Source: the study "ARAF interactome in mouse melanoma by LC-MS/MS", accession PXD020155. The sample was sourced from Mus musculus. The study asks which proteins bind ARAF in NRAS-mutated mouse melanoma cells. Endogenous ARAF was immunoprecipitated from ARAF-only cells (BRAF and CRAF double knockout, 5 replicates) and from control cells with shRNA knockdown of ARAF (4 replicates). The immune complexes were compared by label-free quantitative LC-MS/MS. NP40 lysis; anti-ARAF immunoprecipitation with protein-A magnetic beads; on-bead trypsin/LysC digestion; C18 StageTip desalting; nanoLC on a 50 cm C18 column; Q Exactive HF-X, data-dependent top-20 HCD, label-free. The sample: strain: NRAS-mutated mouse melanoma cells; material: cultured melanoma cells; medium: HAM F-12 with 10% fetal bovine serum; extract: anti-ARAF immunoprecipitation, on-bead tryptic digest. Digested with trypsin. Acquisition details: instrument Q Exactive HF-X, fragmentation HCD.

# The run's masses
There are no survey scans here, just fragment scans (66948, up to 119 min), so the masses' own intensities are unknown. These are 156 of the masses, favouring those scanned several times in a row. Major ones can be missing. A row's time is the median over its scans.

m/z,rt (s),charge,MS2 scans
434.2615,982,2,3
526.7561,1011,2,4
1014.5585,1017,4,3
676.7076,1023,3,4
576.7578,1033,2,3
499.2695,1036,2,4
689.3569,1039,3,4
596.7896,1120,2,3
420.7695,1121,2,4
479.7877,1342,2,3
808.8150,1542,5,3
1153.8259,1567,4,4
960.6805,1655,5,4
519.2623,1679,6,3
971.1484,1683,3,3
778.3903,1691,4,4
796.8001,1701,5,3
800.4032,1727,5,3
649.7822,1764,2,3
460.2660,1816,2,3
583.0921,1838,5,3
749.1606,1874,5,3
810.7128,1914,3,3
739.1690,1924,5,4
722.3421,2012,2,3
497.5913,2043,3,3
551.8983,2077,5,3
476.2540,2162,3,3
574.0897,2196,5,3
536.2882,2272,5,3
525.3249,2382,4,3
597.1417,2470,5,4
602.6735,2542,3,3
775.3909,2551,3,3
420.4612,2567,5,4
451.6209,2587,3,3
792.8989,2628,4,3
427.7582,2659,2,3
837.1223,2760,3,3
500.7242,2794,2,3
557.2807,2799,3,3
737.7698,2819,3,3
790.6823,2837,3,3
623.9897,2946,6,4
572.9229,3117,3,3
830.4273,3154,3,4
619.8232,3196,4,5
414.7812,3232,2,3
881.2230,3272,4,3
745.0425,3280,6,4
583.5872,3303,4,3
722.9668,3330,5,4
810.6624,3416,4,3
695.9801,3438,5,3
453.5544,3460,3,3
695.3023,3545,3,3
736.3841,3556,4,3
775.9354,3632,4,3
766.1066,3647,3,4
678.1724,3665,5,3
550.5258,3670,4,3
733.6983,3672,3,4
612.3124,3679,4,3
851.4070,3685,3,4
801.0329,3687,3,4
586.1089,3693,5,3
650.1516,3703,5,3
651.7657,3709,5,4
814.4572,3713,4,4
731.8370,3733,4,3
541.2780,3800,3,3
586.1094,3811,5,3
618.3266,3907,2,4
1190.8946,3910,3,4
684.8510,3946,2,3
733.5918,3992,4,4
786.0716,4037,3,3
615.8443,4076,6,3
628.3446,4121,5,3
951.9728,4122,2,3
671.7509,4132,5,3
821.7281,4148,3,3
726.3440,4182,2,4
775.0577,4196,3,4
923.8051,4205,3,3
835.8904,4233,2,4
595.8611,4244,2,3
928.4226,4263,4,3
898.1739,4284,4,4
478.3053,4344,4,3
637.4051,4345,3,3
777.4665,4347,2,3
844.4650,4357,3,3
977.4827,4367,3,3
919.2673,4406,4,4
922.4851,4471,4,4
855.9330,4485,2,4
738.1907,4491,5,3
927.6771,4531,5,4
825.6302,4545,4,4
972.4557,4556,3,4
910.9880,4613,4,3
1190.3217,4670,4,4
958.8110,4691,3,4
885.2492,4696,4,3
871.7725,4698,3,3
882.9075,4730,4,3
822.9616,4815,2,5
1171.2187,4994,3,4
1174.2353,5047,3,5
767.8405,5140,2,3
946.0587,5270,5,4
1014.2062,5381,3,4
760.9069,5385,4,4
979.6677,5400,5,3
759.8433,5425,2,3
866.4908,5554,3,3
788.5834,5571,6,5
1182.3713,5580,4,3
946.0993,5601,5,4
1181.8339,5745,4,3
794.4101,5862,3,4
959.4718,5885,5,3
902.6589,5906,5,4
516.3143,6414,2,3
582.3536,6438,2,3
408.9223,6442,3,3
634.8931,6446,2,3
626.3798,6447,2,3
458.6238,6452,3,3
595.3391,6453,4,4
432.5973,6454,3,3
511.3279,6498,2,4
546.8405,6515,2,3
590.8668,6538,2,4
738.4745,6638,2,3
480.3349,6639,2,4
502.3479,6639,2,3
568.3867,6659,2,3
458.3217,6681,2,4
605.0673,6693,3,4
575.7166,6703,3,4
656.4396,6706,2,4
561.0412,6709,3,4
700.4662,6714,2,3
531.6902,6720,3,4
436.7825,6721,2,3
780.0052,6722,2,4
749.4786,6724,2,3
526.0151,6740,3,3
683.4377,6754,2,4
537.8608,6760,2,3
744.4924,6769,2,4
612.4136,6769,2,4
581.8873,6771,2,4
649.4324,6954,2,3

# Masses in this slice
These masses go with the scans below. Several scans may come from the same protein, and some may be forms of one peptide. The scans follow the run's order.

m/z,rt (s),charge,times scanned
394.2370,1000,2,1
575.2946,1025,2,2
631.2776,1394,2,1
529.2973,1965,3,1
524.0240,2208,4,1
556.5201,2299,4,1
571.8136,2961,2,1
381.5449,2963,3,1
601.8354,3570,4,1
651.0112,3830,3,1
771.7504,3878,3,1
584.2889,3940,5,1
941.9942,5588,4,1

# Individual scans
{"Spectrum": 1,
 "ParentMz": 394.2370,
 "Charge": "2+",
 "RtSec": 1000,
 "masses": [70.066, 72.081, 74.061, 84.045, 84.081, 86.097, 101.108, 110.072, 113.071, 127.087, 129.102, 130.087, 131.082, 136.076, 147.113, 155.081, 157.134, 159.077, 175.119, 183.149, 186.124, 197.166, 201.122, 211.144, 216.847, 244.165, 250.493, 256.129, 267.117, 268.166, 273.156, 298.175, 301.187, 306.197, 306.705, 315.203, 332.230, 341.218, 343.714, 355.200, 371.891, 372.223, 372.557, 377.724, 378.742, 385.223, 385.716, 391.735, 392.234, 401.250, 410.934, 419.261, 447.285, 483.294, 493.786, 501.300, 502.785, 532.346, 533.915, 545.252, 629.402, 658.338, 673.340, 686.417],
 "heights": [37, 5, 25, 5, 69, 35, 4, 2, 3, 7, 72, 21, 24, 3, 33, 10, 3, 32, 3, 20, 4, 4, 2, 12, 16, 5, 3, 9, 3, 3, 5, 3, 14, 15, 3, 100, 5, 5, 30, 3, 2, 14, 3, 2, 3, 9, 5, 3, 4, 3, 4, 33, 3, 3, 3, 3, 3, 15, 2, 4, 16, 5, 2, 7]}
Identified fragments: 147.113 y1; 332.230 y3; 419.261 y4; 532.346 y5; 629.402 y6; 315.203 y6^2; 686.417 y7; 343.714 y7^2; 159.077 b2; 256.129 b3; 129.102 y1-18; 130.087 y1-17; 401.250 y4-18; 306.197 y6-18^2; 74.061 a1; 131.082 a2; 127.087 int(GP-28); 155.081 int(GP); 183.149 int(PL-28); 186.124 int(GK); 201.122 int(LS); 211.144 int(PL); 268.166 int(GPL); 273.156 int(SGK); 298.175 int(PLS); 355.200 int(GPLS); 483.294 int(PLSGK); 70.066 imm(P); 84.081 imm(K-17); 86.097 imm(L/I); 101.108 imm(K)
Candidate peptides:
1. TGPLSGKK, 99%
Protein: Probable ATP-dependent RNA helicase DDX5 (Ddx5, Q61656)

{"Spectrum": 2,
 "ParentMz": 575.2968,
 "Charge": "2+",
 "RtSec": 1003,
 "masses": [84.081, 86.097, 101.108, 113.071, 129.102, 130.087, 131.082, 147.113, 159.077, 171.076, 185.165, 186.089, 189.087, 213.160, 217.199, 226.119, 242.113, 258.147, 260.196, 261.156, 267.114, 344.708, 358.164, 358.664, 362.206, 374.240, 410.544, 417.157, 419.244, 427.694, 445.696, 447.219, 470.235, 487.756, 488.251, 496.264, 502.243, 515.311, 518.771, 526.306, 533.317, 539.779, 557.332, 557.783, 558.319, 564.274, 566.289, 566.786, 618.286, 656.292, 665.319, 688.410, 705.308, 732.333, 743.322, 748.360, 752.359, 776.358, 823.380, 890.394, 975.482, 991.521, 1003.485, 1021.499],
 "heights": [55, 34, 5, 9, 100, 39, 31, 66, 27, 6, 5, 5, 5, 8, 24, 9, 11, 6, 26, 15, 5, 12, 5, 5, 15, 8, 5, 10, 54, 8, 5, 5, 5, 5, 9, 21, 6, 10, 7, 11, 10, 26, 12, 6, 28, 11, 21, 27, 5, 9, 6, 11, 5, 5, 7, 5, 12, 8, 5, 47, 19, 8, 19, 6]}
Identified fragments: 147.113 y1; 260.196 y2; 374.240 y3; 688.410 y6; 344.708 y6^2; 991.521 y9; 496.264 y9^2; 539.779 y10^2; 159.077 b2; 618.286 b6; 705.308 b7; 776.358 b8; 890.394 b9; 445.696 b9^2; 1003.485 b10; 502.243 b10^2; 129.102 y1-18; 130.087 y1-17; 258.147 y5-17^2; 487.756 y9-17^2; 242.113 b3-18; 131.082 a2; 748.360 a8; 975.482 a10; 566.289 parent-18^2; 566.786 parent-17^2; 171.076 int(ST-18); 186.089 int(AN); 189.087 int(ST); 84.081 imm(K-17); 86.097 imm(L/I); 101.108 imm(K)
Candidate peptides:
1. ASTSDRSANLK, 99%
Protein: Scaffold attachment factor B1 (Safb, D3YXK2)

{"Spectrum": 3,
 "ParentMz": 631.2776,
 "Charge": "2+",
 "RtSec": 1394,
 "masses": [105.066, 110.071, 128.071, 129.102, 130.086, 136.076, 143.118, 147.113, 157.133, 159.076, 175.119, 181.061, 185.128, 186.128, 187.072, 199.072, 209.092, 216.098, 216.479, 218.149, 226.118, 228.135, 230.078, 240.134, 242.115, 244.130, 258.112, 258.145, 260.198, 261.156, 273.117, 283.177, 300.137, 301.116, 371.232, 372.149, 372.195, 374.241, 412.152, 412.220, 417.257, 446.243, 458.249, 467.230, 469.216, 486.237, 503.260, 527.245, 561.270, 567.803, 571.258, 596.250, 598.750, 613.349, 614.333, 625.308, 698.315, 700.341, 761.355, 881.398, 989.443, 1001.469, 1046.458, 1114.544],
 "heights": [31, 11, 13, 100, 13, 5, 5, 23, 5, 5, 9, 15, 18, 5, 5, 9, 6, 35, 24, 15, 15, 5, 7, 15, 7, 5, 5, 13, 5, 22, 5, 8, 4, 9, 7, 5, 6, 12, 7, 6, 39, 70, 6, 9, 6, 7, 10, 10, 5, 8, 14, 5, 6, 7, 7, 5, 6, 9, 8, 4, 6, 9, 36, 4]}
Identified fragments: 147.113 y1; 218.149 y2; 446.243 y4; 561.270 y5; 761.355 y7; 989.443 y10; 1046.458 y11; 216.098 b2; 273.117 b3; 129.102 y1-18; 130.086 y1-17; 199.072 b2-17; 300.137 int(PMA); 301.116 int(GNE); 372.149 int(GNEA)
Candidate peptides:
1. SQGGGNEADPMAK, 99%
Protein: SPATS2-like protein (Spats2l, Q91WJ7)

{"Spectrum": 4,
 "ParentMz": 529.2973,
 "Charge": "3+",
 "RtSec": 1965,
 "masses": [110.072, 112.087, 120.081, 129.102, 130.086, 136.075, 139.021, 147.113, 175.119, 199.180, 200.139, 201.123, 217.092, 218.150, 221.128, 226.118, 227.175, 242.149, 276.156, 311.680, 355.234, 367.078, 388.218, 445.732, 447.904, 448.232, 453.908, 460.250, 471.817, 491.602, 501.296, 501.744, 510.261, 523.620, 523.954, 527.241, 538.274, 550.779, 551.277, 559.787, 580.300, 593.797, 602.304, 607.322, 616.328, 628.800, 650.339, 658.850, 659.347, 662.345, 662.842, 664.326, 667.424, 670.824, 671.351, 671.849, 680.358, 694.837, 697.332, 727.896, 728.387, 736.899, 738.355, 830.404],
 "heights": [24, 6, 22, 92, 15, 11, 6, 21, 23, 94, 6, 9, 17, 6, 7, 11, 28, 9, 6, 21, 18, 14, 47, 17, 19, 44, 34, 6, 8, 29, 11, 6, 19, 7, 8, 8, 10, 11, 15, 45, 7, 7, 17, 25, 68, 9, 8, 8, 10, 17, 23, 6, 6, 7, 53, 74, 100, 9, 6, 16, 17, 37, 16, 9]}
Identified fragments: 175.119 y1; 388.218 y7^2; 445.732 y8^2; 559.787 y10^2; 616.328 y11^2; 680.358 y12^2; 453.908 y12^3; 736.899 y13^2; 491.602 y13^3; 227.175 b2; 355.234 b3; 602.304 y6-17; 501.744 y9-17^2; 550.779 y10-18^2; 551.277 y10-17^2; 607.322 y11-18^2; 671.351 y12-18^2; 671.849 y12-17^2; 727.896 y13-18^2; 728.387 y13-17^2; 199.180 a2; 523.620 parent-17^3; 242.149 int(LQ); 112.087 imm(R-17); 523.954 parent-17^3 M+1
Candidate peptides:
1. LLQLVEDRGSGRSR, 99%
Protein: Probable ATP-dependent RNA helicase DDX5 (Ddx5, Q61656)

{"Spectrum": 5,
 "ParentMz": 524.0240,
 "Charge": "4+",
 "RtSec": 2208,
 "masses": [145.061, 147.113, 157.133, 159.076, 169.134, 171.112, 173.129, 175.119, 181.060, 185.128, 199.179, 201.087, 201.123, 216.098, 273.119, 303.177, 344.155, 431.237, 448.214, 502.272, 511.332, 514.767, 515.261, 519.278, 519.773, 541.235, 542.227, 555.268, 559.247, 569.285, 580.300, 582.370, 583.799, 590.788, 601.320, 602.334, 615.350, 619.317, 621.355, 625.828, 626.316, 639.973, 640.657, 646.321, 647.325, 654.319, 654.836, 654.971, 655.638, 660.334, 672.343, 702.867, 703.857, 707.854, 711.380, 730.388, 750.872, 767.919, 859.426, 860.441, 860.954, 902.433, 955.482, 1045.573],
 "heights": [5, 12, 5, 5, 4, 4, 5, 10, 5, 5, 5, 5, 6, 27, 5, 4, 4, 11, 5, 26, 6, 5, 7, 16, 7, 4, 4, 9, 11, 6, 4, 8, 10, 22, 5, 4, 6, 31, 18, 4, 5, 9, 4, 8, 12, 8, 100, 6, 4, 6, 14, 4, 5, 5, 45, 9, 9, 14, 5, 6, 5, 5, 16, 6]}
Identified fragments: 147.113 y1; 519.278 y8^2; 583.799 y9^2; 619.317 y10^2; 654.836 y11^2; 711.380 y12^2; 767.919 y13^2; 216.098 b2; 559.247 b6; 646.321 y11-17^2; 702.867 y12-17^2; 541.235 b6-18; 654.319 b7-18; 145.061 int(SG); 157.133 int(LA-28); 159.076 int(AS); 185.128 int(LA); 201.087 int(AE); 273.119 int(SGQ); 344.155 int(QASG)
Candidate peptides:
1. SQASGQLLAAESRYEAQRK, 90%
Protein: Hamartin (Tsc1, Q9EP53)

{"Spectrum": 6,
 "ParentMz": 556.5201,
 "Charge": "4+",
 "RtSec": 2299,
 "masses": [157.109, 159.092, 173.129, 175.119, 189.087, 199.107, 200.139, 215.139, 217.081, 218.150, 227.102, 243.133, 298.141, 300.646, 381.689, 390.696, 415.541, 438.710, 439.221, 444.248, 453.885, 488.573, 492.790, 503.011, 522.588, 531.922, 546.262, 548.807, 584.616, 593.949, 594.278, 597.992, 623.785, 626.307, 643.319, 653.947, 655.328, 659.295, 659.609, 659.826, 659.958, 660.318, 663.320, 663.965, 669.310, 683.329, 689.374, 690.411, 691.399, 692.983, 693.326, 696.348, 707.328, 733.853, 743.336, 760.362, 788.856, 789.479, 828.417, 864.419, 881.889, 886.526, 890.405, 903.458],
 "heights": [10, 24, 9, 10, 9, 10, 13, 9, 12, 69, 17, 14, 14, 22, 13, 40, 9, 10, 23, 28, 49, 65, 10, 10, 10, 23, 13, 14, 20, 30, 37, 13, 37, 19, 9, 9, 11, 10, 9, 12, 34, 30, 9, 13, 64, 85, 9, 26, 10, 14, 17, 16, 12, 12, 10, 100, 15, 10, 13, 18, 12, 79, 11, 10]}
Identified fragments: 218.150 y2; 444.248 y4; 864.419 y7; 488.573 y12^3; 546.262 b4; 760.362 b6; 415.541 b10^3; 453.885 b11^3; 531.922 b13^3; 890.405 b14^2; 593.949 b14^3; 626.307 b15^3; 669.310 b16^3; 692.983 b17^3; 200.139 y2-18; 743.336 b6-17; 707.328 b12-17^2; 788.856 b13-17^2; 881.889 b14-17^2; 199.107 int(PE-28); 227.102 int(PE); 298.141 int(PEA); 159.092 imm(W)
Candidate peptides:
1. RPYEVDGRRDDAYWPEAK, 98%
Protein: Scaffold attachment factor B1 (Safb, D3YXK2)

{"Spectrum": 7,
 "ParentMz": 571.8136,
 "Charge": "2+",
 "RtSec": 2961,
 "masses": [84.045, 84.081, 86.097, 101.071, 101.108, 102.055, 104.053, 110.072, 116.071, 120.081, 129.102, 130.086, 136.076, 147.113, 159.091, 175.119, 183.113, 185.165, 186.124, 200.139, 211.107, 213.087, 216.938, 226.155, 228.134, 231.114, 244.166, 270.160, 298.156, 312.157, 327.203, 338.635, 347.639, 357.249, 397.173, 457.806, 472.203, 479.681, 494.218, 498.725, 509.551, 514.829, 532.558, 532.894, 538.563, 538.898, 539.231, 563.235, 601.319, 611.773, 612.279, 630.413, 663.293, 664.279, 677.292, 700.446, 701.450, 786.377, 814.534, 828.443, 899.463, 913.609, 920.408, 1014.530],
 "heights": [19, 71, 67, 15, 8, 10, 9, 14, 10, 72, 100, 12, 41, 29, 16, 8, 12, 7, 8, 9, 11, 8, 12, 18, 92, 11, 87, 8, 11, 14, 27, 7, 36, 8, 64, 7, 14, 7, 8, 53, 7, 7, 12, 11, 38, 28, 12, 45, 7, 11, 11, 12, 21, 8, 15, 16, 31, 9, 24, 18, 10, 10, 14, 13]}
Identified fragments: 147.113 y1; 244.166 y2; 357.249 y3; 601.319 y5; 828.443 y7; 1014.530 y8; 786.377 b6; 899.463 b7; 129.102 y1-18; 130.086 y1-17; 226.155 y2-18; 298.156 b2-17; 101.108 a1; 472.203 int(NLDE); 84.045 imm(E-18); 84.081 imm(K-17); 86.097 imm(L/I); 102.055 imm(E); 159.091 imm(W)
Candidate peptides:
1. KWNLDELPK, 99%
Protein: Probable ATP-dependent RNA helicase DDX5 (Ddx5, Q61656)

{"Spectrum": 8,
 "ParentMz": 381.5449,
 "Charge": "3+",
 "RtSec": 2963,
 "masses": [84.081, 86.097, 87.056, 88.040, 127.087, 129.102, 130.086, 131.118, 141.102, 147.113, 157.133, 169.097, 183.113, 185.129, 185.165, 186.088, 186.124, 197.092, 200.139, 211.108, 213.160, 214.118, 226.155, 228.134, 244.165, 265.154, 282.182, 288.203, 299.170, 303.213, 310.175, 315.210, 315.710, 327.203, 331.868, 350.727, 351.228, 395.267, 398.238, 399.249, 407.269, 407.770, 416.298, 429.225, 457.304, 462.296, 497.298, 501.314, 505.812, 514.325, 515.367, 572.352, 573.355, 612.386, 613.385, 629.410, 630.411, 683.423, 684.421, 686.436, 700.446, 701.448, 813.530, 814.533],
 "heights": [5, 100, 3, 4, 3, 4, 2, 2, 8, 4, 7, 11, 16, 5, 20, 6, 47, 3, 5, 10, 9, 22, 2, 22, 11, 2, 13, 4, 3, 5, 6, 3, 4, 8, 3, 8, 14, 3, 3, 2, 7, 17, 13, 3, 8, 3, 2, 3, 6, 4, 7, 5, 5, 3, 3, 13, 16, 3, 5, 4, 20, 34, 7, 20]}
Identified fragments: 147.113 y1; 244.165 y2; 429.225 b3; 129.102 y1-18; 130.086 y1-17; 226.155 y2-18; 84.081 imm(K-17); 86.097 imm(L/I); 87.056 imm(N); 88.040 imm(D)
Candidate peptides:
1. KWNLDELPK, 90%
Protein: Probable ATP-dependent RNA helicase DDX5 (Ddx5, Q61656)
Probably co-isolated: LNVLANVIRK [z=3] - 228.134 b2; 303.213 y2; 327.203 b3; 416.298 y3; 515.367 y4; 629.410 y5; 700.446 y6; 813.530 y7

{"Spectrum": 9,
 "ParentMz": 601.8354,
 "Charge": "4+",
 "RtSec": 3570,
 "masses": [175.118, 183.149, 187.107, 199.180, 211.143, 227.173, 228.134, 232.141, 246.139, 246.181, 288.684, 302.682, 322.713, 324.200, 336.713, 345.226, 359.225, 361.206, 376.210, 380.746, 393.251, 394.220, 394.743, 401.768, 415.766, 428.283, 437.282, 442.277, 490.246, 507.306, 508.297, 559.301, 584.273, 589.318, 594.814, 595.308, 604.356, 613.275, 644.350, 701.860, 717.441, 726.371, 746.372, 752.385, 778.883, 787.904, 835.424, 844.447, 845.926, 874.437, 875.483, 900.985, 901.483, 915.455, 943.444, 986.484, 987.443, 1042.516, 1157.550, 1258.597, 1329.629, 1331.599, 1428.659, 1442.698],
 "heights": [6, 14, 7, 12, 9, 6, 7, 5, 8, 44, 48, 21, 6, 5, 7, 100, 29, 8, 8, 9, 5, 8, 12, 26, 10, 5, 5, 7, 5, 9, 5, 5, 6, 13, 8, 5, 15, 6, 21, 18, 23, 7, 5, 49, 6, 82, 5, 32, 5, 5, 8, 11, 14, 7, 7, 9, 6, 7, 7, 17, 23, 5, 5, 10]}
Identified fragments: 246.181 y2; 361.206 y3; 490.246 y4; 589.318 y5; 559.301 y10^2; 594.814 y11^2; 644.350 y12^2; 701.860 y13^2; 752.385 y14^2; 787.904 y15^2; 844.447 y16^2; 900.985 y17^2; 394.220 b4; 246.139 b5^2; 604.356 b6; 302.682 b6^2; 717.441 b7; 359.225 b7^2; 415.766 b8^2; 376.210 b4-18; 442.277 b9-18^2; 183.149 int(PI-28); 199.180 int(IL-28); 211.143 int(PI); 227.173 int(IL); 901.483 y17^2 M+1
Candidate peptides:
1. HGKAPILIATDVASRGLDVEDVK, 99%
Protein: Probable ATP-dependent RNA helicase DDX5 (Ddx5, Q61656)

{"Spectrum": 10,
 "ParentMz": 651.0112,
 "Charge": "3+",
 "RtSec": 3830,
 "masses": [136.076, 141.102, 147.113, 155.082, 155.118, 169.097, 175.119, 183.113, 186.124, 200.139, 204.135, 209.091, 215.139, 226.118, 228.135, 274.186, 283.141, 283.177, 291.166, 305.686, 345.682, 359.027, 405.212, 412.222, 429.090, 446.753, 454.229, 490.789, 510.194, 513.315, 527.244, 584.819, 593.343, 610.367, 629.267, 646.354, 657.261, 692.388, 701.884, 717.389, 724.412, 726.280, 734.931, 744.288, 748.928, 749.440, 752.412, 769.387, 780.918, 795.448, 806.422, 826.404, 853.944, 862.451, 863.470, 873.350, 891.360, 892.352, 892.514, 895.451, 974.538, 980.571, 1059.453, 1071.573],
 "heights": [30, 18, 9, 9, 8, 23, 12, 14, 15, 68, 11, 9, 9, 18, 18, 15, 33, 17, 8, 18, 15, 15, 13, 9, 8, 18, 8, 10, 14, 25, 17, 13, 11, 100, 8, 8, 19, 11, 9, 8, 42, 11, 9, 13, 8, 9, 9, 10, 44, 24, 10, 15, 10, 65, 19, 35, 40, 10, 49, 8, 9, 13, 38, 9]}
Identified fragments: 147.113 y1; 204.135 y2; 291.166 y3; 405.212 y4; 701.884 y13^2; 752.412 y14^2; 780.918 y15^2; 862.451 y16^2; 228.135 b2; 186.124 y2-18; 853.944 y16-17^2; 200.139 a2; 136.076 imm(Y)
Candidate peptides:
1. NLYGTSIDSVRQVINSGK, 90%
Protein: Protein PALS1 (Pals1, Q9JLB2)
Probably co-isolated: DQEHFSFPAPANPPLQR [z=3] - 175.119 y1; 510.194 b4; 513.315 y4; 610.367 y5; 657.261 b5; 724.412 y6; 795.448 y7; 891.360 b7; 1059.453 b9

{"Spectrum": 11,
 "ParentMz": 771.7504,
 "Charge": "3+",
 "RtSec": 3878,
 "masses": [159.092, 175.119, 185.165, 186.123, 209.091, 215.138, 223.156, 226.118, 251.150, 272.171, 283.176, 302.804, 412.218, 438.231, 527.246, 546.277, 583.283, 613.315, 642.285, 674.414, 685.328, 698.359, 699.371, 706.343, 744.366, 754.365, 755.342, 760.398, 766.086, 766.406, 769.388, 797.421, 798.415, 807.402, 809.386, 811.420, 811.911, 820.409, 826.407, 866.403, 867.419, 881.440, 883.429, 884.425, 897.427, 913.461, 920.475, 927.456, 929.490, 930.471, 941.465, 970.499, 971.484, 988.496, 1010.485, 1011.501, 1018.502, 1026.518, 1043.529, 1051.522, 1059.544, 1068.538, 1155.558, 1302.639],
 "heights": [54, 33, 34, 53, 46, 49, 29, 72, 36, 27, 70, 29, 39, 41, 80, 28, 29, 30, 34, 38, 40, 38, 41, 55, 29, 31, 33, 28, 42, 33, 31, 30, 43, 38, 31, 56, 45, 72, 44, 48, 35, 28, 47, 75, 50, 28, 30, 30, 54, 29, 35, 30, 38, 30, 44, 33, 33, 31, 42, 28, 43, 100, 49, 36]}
Identified fragments: 175.119 y1; 674.414 y6; 920.475 y8; 760.398 y13^2; 929.490 y17^2; 1043.529 y19^2; 820.409 b15^2; 913.461 b17^2; 1302.639 y11-17
Candidate peptides:
1. ARDIPLGATVRNEMDSVIISR, 85%
2. something else, 15%
Protein: Protein PALS1 (Pals1, Q9JLB2)

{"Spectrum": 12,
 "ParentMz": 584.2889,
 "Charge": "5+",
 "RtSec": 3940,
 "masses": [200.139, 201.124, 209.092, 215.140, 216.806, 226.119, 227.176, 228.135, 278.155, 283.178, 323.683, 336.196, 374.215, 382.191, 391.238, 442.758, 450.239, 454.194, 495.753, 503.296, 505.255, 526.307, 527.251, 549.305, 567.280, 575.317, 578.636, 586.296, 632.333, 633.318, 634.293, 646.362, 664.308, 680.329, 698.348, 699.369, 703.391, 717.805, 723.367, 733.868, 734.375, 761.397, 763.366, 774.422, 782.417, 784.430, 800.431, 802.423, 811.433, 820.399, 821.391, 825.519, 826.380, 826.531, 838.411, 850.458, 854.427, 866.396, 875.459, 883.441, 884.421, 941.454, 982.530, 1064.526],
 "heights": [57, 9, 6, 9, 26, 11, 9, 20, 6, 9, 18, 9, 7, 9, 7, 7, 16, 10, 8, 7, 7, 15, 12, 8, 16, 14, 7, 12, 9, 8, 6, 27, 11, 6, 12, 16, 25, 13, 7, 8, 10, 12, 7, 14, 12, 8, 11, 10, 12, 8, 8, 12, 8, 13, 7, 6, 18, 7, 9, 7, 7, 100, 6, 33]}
Identified fragments: none made
Candidate peptides: unknown

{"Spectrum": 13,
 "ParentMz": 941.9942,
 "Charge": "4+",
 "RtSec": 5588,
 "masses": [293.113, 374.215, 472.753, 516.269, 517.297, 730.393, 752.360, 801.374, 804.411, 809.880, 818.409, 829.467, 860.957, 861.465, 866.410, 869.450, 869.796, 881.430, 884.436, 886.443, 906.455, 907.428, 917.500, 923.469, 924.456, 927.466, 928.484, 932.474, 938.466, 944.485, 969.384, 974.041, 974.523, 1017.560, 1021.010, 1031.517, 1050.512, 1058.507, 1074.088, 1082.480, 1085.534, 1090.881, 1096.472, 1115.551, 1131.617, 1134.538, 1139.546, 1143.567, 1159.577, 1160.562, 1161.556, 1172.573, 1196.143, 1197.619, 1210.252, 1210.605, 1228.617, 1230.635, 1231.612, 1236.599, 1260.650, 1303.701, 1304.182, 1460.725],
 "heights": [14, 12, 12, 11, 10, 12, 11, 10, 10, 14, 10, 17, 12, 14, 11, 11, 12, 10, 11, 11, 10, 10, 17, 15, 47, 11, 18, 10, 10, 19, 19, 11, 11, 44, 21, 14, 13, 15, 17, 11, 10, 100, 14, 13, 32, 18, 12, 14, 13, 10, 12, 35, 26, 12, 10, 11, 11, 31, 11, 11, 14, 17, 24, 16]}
Identified fragments: 1139.546 y9; 804.411 y13^2; 860.957 y14^2; 917.500 y15^2; 974.041 y16^2; 1017.560 y17^2; 1074.088 y18^2; 1131.617 y19^2; 1196.143 y20^2; 1303.701 y22^2; 869.450 y22^3; 516.269 b4; 730.393 b6; 829.467 b7; 944.485 b8; 472.753 b8^2; 1031.517 b9; 1159.577 b10; 752.360 b13^2; 809.880 b14^2; 866.410 b15^2; 1143.567 b20^2; 927.466 b8-17; 1228.617 b11-18; 801.374 b14-17^2; 861.465 y14^2 M+1
Candidate peptides:
1. HIQHTLVDSQSQEDISLLLQLVQNRDFQNAFK, 99%
Protein: Protein PALS1 (Pals1, Q9JLB2)

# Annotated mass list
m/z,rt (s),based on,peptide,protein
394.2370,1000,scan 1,TGPLSGKK,Ddx5
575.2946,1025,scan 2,ASTSDRSANLK,Safb
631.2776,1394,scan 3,SQGGGNEADPMAK,Spats2l
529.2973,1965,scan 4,LLQLVEDRGSGRSR,Ddx5
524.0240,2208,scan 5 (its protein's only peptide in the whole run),SQASGQLLAAESRYEAQRK,Tsc1 (rests on one peptide)
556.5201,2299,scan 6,RPYEVDGRRDDAYWPEAK,Safb
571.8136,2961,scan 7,KWNLDELPK,Ddx5
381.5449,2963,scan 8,KWNLDELPK,Ddx5
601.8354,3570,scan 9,HGKAPILIATDVASRGLDVEDVK,Ddx5
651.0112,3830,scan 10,NLYGTSIDSVRQVINSGK,Pals1
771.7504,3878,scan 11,ARDIPLGATVRNEMDSVIISR,Pals1
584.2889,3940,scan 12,unlabelled,-
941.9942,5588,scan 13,HIQHTLVDSQSQEDISLLLQLVQNRDFQNAFK,Pals1

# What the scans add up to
- Scans 1, 4, 7, 8 and 9: 4 peptides of Probable ATP-dependent RNA helicase DDX5 (Ddx5, Q61656). These scans cover residues 26-33, 45-53, 389-411 and 471-484 of its 614 residues.
- Scans 2 and 6: 2 peptides of Scaffold attachment factor B1 (Safb, D3YXK2). These scans cover residues 526-536 and 733-750 of its 937 residues.
- Scans 10, 11 and 13: 3 peptides of Protein PALS1 (Pals1, Q9JLB2). These scans cover residues 133-164, 262-282 and 554-571 of its 675 residues.